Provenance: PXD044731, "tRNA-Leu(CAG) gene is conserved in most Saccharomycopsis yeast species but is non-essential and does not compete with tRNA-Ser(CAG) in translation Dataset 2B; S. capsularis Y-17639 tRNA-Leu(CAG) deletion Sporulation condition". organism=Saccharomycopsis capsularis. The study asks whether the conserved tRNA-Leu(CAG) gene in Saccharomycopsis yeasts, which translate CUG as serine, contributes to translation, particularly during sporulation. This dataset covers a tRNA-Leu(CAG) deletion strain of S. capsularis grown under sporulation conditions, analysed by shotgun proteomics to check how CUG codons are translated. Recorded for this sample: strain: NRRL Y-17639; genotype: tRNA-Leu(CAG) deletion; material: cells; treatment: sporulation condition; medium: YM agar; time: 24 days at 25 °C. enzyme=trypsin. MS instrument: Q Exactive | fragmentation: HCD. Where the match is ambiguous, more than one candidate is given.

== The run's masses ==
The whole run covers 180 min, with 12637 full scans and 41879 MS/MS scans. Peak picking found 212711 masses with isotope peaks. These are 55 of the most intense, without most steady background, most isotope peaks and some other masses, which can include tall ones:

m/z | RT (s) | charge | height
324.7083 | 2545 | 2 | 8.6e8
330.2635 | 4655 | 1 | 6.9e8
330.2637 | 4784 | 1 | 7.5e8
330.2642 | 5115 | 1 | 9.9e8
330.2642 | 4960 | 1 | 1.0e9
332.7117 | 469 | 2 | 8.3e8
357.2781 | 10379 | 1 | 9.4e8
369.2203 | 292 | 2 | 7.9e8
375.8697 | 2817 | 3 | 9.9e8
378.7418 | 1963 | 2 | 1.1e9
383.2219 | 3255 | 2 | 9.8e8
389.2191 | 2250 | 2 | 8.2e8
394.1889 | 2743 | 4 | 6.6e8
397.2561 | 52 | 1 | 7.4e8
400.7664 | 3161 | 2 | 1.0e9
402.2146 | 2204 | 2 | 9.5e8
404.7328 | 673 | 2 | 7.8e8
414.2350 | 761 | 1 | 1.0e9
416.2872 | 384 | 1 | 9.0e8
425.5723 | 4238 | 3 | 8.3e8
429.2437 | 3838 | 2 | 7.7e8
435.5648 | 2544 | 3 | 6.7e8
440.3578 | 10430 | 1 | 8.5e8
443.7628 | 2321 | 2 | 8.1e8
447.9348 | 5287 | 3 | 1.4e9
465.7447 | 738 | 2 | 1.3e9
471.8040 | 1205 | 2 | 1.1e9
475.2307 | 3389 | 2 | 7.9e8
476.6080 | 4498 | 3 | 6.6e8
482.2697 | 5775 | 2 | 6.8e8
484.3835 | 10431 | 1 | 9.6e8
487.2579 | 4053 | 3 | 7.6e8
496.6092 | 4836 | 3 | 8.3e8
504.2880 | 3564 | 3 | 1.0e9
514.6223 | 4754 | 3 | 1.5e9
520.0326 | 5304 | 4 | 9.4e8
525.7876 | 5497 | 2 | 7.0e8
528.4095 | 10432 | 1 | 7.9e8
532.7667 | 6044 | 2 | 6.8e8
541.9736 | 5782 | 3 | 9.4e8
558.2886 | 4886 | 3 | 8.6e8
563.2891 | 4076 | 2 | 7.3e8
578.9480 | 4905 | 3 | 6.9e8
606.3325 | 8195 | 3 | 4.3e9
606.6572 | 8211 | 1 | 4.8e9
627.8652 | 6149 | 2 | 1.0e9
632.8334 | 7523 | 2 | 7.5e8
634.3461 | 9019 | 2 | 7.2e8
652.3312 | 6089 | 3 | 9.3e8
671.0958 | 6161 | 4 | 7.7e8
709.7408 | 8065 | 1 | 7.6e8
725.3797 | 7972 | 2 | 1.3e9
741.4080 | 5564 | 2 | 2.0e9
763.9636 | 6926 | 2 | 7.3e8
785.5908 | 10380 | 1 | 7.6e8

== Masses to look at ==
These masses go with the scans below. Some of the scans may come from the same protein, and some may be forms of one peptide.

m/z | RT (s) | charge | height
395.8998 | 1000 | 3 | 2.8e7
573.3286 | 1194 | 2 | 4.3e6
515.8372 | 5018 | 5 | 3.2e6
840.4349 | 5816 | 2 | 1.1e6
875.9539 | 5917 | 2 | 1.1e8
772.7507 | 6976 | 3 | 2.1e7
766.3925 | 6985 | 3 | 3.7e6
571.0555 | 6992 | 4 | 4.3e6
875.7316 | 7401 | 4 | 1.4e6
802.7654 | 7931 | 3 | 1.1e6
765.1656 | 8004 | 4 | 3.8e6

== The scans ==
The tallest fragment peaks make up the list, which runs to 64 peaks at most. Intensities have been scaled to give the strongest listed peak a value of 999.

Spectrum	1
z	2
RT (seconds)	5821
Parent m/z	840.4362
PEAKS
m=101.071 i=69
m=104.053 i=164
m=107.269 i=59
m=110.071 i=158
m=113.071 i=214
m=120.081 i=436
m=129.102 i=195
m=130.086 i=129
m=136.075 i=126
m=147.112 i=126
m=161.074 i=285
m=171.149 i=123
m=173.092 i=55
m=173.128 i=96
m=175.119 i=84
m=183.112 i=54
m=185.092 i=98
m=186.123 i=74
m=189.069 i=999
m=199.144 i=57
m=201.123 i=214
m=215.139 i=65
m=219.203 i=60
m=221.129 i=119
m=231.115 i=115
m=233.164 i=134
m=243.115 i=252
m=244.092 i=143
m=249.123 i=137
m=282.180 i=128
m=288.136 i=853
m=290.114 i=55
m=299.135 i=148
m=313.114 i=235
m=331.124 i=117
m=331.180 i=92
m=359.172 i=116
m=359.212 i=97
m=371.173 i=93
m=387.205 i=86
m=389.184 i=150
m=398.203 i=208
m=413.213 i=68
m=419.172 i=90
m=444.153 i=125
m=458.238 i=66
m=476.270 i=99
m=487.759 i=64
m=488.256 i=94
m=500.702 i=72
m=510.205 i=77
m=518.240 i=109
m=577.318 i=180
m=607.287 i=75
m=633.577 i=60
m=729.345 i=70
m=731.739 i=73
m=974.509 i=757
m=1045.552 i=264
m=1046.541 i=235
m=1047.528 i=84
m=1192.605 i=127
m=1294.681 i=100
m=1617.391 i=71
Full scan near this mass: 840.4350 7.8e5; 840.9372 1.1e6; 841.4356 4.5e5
ID: GMVVTFAPSNVTTEVK, probability 99%
Fragment matches: b2 (189.069), b3 (288.136), y9 (974.509), imm F (120.081), a2 (161.074), y10 (1045.552), internal VT (201.123), internal PSNV (398.203), y1-H2O (129.102), y5 (577.318), imm M (104.053), internal PSN (299.135), internal TF (249.123), y1-NH3 (130.086), y11 (1192.605), y1 (147.112), internal VV-CO (171.149), internal TF-CO (221.129), internal MV (231.115), y4 (476.270), internal PS (185.092), a4 (359.212), internal VT-CO (173.128), b5 (488.256), b4 (387.205), y9(2+) (487.759), internal VV (199.144), internal VT-H2O (183.112)

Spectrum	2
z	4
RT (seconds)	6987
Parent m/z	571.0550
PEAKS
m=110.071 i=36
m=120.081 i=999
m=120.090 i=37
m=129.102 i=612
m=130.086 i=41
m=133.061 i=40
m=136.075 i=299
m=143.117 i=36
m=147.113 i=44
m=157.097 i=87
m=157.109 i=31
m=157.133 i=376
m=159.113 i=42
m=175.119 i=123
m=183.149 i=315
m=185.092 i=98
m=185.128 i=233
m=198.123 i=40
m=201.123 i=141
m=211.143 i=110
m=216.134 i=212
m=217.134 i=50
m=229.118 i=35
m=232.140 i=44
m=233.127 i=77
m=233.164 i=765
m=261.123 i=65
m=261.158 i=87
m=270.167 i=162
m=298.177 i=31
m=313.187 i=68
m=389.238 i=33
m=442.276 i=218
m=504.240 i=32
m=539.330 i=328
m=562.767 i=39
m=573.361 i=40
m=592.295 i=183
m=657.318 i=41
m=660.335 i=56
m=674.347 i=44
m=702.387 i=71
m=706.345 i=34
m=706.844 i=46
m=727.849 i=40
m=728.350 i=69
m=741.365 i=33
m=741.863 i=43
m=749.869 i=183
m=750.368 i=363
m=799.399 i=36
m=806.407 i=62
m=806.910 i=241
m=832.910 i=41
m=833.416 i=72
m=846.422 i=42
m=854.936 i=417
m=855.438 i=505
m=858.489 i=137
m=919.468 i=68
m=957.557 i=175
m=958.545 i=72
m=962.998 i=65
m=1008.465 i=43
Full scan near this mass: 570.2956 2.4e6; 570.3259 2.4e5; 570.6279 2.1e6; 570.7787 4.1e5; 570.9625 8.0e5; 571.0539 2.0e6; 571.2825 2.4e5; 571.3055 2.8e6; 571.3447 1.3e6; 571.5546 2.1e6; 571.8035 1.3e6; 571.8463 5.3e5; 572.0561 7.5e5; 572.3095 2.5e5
ID: FIPSKPLSVEPFTNYPPLGR plus a sodium ion in place of a proton (+21.982 Da), site not determined, probability 90%
Fragment matches: imm F (120.081), a2 (233.164), y15(2+) iso1 (855.438), y15(2+) (854.936), y5 (539.330), internal IP-CO (183.149), imm Y (136.075), y4 (442.276), internal SK (216.134), y13(2+) (749.869), y5(2+) (270.167), internal LS (201.123), y1 (175.119), internal IP (211.143), internal PS (185.092), internal PS-CO (157.097), b2 (261.158), internal YP-CO (233.127), y6 (702.387), internal PSK (313.187), internal YP (261.123), y14(2+) (806.407), y12(2+) iso1 (706.844), y18(3+) (674.347), y2 (232.140), y13-NH3(2+) iso1 (741.863), y15-NH3(2+) (846.422), internal SK-H2O (198.123), y7-NH3 (799.399), y12(2+) (706.345), y13-NH3(2+) (741.365), internal IPS (298.177), y1-H2O (157.109)

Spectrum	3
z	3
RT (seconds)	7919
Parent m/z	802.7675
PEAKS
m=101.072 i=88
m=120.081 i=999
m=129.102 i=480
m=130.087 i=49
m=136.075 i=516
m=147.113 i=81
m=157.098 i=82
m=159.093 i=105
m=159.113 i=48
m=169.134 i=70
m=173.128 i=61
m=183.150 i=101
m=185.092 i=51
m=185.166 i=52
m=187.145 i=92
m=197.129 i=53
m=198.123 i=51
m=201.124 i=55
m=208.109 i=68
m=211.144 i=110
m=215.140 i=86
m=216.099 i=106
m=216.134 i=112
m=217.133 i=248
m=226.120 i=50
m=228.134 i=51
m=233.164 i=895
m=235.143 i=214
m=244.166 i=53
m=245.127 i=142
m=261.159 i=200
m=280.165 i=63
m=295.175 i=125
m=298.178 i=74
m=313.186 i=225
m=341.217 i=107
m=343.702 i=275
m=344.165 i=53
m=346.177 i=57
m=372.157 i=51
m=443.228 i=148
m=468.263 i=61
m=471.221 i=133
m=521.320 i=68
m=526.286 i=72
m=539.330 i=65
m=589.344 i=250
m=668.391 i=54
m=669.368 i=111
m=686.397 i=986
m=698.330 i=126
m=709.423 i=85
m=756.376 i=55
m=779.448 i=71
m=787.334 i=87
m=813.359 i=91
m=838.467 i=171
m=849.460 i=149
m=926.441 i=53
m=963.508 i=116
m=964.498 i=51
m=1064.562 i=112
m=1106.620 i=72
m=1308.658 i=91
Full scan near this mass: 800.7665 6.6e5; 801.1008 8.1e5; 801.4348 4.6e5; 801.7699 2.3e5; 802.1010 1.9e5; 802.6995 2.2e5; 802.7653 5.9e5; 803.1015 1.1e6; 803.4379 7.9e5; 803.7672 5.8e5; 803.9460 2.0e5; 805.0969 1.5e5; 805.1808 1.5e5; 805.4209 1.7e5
ID: FIPSKPLSVEPFTNYPPLGRF, probability 90%
Fragment matches: imm F (120.081), y6 (686.397), a2 (233.164), imm Y (136.075), y6(2+) (343.702), y5 (589.344), internal PF-CO (217.133), internal PSK (313.186), b2 (261.159), y7 (849.460), internal PF (245.127), y5(2+) (295.175), y8 (963.508), internal SK (216.134), y6-NH3 (669.368), internal IP (211.144), internal TN (216.099), internal IP-CO (183.150), internal PS-CO (157.098), internal IPS (298.178), internal PLSVE (526.286), internal PPLGR (521.320), internal IPS-H2O (280.165), internal LS-CO (173.128), internal PFT (346.177), internal LS (201.124), internal SK-H2O (198.123), internal PS (185.092)

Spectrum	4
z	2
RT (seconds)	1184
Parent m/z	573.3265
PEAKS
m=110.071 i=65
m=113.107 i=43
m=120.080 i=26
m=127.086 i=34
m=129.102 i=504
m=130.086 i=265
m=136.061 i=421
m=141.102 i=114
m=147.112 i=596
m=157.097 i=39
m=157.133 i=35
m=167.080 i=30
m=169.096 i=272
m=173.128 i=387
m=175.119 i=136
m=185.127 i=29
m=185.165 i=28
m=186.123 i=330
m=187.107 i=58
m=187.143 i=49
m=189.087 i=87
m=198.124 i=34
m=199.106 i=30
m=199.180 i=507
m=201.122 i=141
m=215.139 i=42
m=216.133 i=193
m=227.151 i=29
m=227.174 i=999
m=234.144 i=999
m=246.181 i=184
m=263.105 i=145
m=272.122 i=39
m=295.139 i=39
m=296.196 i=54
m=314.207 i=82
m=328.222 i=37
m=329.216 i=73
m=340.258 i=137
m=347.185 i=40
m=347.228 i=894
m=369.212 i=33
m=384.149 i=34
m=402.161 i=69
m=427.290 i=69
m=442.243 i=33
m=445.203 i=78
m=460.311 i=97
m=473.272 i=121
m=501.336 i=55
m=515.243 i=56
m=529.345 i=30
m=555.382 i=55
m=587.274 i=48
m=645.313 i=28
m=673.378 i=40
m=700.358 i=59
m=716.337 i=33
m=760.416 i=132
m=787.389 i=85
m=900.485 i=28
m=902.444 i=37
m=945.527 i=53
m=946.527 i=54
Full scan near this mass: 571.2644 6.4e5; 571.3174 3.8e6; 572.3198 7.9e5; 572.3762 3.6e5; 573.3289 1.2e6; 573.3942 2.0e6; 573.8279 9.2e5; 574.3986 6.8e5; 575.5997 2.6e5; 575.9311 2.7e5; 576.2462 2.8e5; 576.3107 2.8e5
ID: SIK(cam)SGDAAIVK, probability 75%
Fragment matches: y1 (147.112), y1-H2O (129.102), a2 (173.128), y1-NH3 (130.086), y2 (246.181), b2 (201.122), y8 (760.416), b4 (473.272), b8 (787.389), internal K(cam)SGD (445.203), y5 (501.336), y9 iso1 (946.527), y9 (945.527), y7 (673.378), b3-NH3 (369.212), b9 (900.485), b6 (645.313)

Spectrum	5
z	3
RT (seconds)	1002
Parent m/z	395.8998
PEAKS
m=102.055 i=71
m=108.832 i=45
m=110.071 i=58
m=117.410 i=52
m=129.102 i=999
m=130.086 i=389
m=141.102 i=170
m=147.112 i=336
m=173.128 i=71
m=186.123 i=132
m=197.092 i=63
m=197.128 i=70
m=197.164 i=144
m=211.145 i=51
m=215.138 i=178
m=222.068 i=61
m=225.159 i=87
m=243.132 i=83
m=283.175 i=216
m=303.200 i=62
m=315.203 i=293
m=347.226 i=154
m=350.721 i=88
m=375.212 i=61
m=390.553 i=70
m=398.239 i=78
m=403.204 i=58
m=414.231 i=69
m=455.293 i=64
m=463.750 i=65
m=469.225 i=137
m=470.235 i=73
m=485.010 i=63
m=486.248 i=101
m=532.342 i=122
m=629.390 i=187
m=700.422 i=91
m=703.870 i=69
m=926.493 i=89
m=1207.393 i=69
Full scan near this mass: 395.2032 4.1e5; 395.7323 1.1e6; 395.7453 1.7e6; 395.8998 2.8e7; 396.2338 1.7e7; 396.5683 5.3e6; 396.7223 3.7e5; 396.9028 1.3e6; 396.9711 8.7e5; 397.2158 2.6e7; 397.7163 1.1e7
ID: KLEDAPK(cam)SIK, probability 90%
Fragment matches: y1-H2O (129.102), y1-NH3 (130.086), y1 (147.112), y5(2+) (315.203), internal PK(cam) (283.175), y5 (629.390), internal LE-CO (215.138), y3 (347.226), b4-NH3 (469.225), y4 (532.342), b4 (486.248), y6 (700.422), b8 (926.493), y6(2+) (350.721), b2-NH3 (225.159), internal LE (243.132), imm E (102.055), b8(2+) (463.750)

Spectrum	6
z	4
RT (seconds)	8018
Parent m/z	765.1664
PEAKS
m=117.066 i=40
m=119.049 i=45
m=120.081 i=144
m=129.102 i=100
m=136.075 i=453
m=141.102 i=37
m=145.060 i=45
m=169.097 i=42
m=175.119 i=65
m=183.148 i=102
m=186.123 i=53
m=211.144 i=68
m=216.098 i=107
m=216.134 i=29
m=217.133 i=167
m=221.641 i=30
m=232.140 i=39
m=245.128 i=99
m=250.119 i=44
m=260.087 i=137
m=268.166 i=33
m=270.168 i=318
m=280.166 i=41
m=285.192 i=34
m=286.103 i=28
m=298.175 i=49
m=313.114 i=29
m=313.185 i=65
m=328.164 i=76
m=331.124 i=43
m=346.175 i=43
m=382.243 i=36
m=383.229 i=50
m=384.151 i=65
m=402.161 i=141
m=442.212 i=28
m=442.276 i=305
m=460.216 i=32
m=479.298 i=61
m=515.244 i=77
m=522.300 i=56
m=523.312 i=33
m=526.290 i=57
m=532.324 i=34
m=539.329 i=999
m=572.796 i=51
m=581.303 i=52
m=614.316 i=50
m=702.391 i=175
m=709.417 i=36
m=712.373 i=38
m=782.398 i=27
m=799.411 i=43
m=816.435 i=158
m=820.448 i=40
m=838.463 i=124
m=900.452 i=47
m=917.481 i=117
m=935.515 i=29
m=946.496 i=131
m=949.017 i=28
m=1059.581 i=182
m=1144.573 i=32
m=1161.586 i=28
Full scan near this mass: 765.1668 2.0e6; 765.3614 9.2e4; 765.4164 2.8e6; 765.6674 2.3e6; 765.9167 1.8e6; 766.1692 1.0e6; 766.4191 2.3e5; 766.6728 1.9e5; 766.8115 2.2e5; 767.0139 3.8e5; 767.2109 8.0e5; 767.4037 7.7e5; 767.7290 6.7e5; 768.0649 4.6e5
Against scan 2, the neutral mass is about 776.45 Da heavier. Recurring here: that scan's y1, y2, y4, y5, y5(2+) and y6.
ID: SGDAAIVK(cam)FIPSKPLSVEPFTNYPPLGR, probability 75%
Fragment matches: y5 (539.329), imm Y (136.075), y5(2+) (270.168), y4 (442.276), b10 (1059.581), y6 (702.391), internal PF-CO (217.133), y7 (816.435), imm F (120.081), b5 (402.161), b3 (260.087), b9 (946.496), y8 (917.481), internal TN (216.098), internal IP-CO (183.148), internal PF (245.128), b6 (515.244), internal PFT-H2O (328.164), internal IP (211.144), internal PSK (313.185), y1 (175.119), b5-H2O (384.151), y5-NH3 (522.300), y10(2+) (581.303), y10-NH3(2+) (572.796), b7 (614.316), internal IPS (298.175), y8-NH3 (900.452), b2 (145.060), b4 (331.124), y7-NH3 (799.411), internal PFT (346.175), internal IPS-H2O (280.166), a2 (117.066), y2 (232.140), internal VK(cam) (285.192), internal PLG (268.166), internal PFTN (460.216), y10-NH3 (1144.573), y4(2+) (221.641), b4-H2O (313.114), internal SK (216.134), b18(2+) (949.017), b8-NH3 (782.398)

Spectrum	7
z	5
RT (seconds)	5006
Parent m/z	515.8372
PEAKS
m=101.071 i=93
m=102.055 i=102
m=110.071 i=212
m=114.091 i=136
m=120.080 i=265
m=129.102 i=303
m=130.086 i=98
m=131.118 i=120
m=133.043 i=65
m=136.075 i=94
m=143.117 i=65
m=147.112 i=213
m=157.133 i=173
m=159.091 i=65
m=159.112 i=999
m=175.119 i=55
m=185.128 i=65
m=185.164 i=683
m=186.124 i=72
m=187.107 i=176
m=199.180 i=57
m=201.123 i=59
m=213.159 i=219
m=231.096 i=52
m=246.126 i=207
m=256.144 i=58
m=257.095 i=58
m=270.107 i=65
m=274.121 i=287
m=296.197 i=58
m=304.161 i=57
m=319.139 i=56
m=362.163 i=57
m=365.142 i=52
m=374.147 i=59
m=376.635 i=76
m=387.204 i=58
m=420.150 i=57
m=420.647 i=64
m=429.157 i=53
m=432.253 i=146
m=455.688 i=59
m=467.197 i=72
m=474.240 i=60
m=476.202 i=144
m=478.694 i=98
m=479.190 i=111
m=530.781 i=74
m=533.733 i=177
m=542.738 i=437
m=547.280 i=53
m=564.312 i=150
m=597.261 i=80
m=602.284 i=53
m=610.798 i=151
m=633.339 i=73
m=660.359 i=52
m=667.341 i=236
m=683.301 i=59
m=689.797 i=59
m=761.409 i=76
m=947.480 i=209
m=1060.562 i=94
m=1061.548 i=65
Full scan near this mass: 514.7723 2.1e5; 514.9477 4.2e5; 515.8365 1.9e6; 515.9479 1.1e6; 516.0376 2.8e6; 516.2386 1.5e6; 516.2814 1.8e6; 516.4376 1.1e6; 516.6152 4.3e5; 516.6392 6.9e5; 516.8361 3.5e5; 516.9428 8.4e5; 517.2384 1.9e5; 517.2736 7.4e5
ID: SVEMHHETLEQGLPGDNVGFNVK with a calcium ion in place of two protons (+37.947 Da); the site is not settled, probability 40%
Fragment matches: a2 (159.112), y10(2+) (542.738), y1-H2O (129.102), imm F (120.080), y1 (147.112), imm H (110.071), y10-H2O(2+) (533.733), b2 (187.107), y5 (564.312), b8(2+) (476.202), imm E (102.055), y1-NH3 (130.086), imm Q (101.071), b10(2+) (597.261), b8-H2O(2+) (467.197), b12(2+) (689.797), y13-NH3(2+) (683.301), internal GFN (319.139), y5-NH3 (547.280)

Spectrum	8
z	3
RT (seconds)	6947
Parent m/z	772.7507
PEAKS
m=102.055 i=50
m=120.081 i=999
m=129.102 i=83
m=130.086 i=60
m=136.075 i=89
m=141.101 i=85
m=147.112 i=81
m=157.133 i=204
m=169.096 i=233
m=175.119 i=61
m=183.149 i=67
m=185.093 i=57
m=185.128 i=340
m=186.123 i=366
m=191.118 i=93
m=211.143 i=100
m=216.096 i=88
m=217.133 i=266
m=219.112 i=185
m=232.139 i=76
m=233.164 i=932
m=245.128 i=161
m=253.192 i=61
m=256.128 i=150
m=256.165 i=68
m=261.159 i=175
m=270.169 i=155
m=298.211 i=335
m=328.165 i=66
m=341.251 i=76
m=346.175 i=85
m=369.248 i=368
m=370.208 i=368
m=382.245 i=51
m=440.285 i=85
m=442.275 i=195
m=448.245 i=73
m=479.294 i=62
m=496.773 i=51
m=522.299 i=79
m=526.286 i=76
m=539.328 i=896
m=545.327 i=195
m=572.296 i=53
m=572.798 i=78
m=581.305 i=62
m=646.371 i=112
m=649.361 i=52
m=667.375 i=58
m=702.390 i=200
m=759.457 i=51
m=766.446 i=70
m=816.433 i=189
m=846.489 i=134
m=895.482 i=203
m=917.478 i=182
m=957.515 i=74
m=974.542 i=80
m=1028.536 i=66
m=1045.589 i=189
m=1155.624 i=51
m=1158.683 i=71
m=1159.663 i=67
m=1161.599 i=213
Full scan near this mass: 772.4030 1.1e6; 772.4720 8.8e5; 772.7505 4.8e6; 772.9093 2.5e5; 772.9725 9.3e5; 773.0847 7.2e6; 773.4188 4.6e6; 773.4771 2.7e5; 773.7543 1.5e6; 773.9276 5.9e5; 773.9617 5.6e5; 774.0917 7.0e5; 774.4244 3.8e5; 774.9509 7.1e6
ID: FIPSK(cam)PLSVEPFTNYPPLGR, probability 30% or FIPSKPLSVE(cam)PFTNYPPLGR, probability 5%
The site of the modification is ambiguous.
Fragment matches for the leading candidate: imm F (120.081), a2 (233.164), y5 (539.328), internal PSK(cam) (370.208), internal PF-CO (217.133), y10 (1161.599), y6 (702.390), y4 (442.275), y7 (816.433), y8 (917.478), b2 (261.159), internal PF (245.128), y5(2+) (270.169), internal IP (211.143), imm Y (136.075), internal TN (216.096), internal PFT (346.175), y5-NH3 (522.299), y10-NH3(2+) (572.798), internal PLSVE (526.286), y2 (232.139), internal IP-CO (183.149), y18(2+) (1028.536), internal PFT-H2O (328.165), y10(2+) (581.305), y1 (175.119), internal PSK(cam)PLS (667.375), internal PS (185.093), y10-H2O(2+) (572.296), b10 (1155.624), imm E (102.055)

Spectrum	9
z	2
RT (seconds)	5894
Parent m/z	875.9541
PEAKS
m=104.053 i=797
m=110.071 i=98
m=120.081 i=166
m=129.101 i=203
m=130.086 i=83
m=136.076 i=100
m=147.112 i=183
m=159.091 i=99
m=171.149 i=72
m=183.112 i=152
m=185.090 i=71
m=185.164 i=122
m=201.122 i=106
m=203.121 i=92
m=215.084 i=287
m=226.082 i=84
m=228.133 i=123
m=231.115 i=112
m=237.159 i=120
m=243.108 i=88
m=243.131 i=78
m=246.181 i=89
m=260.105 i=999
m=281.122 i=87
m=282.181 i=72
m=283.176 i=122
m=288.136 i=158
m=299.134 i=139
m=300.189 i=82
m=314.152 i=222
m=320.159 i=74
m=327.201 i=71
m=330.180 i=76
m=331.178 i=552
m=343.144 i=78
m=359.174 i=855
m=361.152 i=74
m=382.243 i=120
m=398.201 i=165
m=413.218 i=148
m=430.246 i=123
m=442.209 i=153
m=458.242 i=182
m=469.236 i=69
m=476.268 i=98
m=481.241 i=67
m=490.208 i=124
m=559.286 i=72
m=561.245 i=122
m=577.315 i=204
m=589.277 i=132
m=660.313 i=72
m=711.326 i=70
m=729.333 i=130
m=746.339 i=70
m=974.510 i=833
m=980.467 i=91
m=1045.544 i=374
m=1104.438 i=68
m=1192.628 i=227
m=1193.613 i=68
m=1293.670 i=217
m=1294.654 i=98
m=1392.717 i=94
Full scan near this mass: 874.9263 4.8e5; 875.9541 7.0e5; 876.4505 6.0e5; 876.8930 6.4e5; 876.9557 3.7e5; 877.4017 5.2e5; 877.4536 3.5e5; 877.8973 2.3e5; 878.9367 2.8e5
Against scan 1, the neutral mass is about 71.04 Da heavier. The peaks in common include scan 1's y1, y4, y5, y9, y10 and y11. Moved by the same mass: scan 1's b2 to 260.105 (b3 here), b3 to 359.174 (b4 here), b4 to 458.242 (b5 here), b5 to 559.286 (b6 here).
ID: AGMVVTFAPSNVTTEVK, probability 99%
Fragment matches: b3 (260.105), b4 (359.174), y9 (974.510), imm M (104.053), a4 (331.178), y10 (1045.544), y11 (1192.628), y12 (1293.670), y5 (577.315), y1-H2O (129.101), y1 (147.112), b5 (458.242), imm F (120.081), internal PSNV (398.201), internal GMV (288.136), internal VT-H2O (183.112), internal PSN (299.134), a5 (430.246), internal MV (231.115), internal VT (201.122), y4 (476.268), y13 (1392.717), internal MV-CO (203.121), y2 (246.181), internal PSN-H2O (281.122), y1-NH3 (130.086), internal VVT (300.189), internal TFA (320.159), b6 (559.286), internal VVT-H2O (282.181), internal PS (185.090)

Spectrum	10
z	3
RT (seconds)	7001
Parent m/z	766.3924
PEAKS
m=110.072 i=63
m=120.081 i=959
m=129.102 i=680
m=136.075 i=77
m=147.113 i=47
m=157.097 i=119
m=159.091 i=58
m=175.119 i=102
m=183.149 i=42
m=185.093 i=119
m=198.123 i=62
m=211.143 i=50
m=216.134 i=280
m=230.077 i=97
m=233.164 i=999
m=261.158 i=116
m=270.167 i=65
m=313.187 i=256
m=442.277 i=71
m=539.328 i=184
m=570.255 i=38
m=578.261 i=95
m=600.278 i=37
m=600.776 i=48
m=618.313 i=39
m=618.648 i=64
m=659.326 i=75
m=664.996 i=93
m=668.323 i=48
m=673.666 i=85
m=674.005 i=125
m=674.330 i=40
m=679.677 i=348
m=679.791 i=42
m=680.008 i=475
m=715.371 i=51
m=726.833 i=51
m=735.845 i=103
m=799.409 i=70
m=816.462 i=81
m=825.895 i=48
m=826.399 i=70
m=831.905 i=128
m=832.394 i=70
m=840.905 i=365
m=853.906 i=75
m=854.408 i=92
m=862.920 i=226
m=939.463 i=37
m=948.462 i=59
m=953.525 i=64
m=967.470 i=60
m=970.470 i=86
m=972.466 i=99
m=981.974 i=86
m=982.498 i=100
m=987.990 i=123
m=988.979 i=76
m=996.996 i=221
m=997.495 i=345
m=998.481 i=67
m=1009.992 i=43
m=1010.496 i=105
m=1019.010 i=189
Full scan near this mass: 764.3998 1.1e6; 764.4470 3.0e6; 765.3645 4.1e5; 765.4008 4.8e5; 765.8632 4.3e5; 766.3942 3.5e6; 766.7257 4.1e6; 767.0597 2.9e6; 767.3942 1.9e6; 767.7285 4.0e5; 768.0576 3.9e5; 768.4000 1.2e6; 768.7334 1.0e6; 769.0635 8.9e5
ID: FIPSKPLSVEPFTNYPPLGR and a calcium ion in place of two protons (+37.947 Da), position not fixed by the fragments, probability 40%
Fragment matches: a2 (233.164), imm F (120.081), y18(3+) iso1 (680.008), y18(3+) (679.677), internal PSK (313.187), y15(2+) (862.920), y18(2+) (1019.010), y5 (539.328), b2 (261.158), y18-NH3(2+) (1010.496), y1 (175.119), y15-NH3(2+) (854.408), y17(2+) (970.470), imm Y (136.075), y15-H2O(2+) (853.906), y4 (442.277), y7-NH3 (799.409), y5(2+) (270.167), y18-H2O(2+) (1009.992)

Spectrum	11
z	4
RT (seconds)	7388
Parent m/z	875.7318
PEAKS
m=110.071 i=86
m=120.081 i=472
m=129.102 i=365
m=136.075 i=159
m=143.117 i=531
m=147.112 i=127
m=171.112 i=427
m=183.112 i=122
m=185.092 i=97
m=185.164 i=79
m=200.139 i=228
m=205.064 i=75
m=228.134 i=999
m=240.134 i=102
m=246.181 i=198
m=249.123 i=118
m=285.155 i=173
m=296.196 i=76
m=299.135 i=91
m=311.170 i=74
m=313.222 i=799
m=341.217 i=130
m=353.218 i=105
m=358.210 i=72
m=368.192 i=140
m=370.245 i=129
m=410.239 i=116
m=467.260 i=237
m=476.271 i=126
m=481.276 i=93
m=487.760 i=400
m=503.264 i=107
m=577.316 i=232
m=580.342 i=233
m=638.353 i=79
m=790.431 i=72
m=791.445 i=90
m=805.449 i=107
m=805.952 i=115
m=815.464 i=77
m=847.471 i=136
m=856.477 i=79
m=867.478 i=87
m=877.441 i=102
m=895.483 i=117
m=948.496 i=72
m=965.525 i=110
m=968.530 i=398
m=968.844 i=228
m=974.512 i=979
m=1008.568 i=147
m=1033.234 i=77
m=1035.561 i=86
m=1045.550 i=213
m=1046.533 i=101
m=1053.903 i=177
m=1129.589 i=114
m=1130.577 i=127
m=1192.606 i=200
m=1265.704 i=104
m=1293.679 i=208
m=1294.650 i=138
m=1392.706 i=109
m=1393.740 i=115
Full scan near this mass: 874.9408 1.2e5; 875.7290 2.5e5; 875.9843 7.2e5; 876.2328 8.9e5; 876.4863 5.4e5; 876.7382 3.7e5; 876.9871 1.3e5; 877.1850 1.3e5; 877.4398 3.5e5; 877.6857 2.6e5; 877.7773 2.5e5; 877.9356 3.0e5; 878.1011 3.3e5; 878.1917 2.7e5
Against scan 9, this peptide measures about 1749.00 Da heavier. The peaks in common include scan 9's y1, y2, y4, y5, y9, y10 and y11.
ID: IGGIGTVPVGRVETGVIKAGM(ox)VVTFAPSNVTTEVK, probability 90%
Fragment matches: b3 (228.134), y9 (974.512), a4 (313.222), a2 (143.117), imm F (120.081), b2 (171.112), y9(2+) (487.760), y1-H2O (129.102), b7-H2O (580.342), y5 (577.316), a3 (200.139), y10 (1045.550), y11 (1192.606), y2 (246.181), y31(3+) (1053.903), internal GGIG (285.155), b4 (341.217), internal IKAG (370.245), y1 (147.112), y4 (476.271), internal TF (249.123), internal VPVG (353.218), internal PS (185.092), b6-H2O (481.276), internal PSN (299.135), internal VPV (296.196), internal GM(ox) (205.064), y7 (790.431)

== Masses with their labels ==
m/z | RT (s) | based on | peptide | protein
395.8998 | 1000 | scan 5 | KLEDAPK(cam)SIK | Translation elongation factor 1-alpha (A9QGY8)
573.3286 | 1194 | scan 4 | SIK(cam)SGDAAIVK (uncertain) | Translation elongation factor 1-alpha (A9QGY8), if the peptide is right
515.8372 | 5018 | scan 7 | SVEMHHETLEQGLPGDNVGFNVK, carrying a calcium ion in place of two protons (+37.947 Da) at an undetermined site (only a guess) | Translation elongation factor 1-alpha (A9QGY8), if the peptide is right
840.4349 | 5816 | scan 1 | GMVVTFAPSNVTTEVK | Translation elongation factor 1-alpha (A9QGY8)
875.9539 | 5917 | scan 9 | AGMVVTFAPSNVTTEVK | Translation elongation factor 1-alpha (A9QGY8)
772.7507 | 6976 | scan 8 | FIPSK(cam)PLSVEPFTNYPPLGR (only a guess) | Translation elongation factor 1-alpha (A9QGY8), if the peptide is right
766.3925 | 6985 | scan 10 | FIPSKPLSVEPFTNYPPLGR + a calcium ion in place of two protons (+37.947 Da) (site open) (only a guess) | Translation elongation factor 1-alpha (A9QGY8), if the peptide is right
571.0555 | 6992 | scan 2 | FIPSKPLSVEPFTNYPPLGR and a sodium ion in place of a proton (+21.982 Da), position not fixed by the fragments | Translation elongation factor 1-alpha (A9QGY8)
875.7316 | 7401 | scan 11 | IGGIGTVPVGRVETGVIKAGM(ox)VVTFAPSNVTTEVK | Translation elongation factor 1-alpha (A9QGY8)
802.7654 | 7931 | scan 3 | FIPSKPLSVEPFTNYPPLGRF | Translation elongation factor 1-alpha (A9QGY8)
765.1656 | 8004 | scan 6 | SGDAAIVK(cam)FIPSKPLSVEPFTNYPPLGR (uncertain) | Translation elongation factor 1-alpha (A9QGY8), if the peptide is right

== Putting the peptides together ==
- Scans 1, 2, 3, 5, 9 and 11: 6 peptides of Translation elongation factor 1-alpha (A9QGY8, Saccharomycopsis capsularis). These scans cover residues 155-189, 285-294 and 303-323 of its 325 residues. Scans 4, 6, 7, 8 and 10 may belong here too.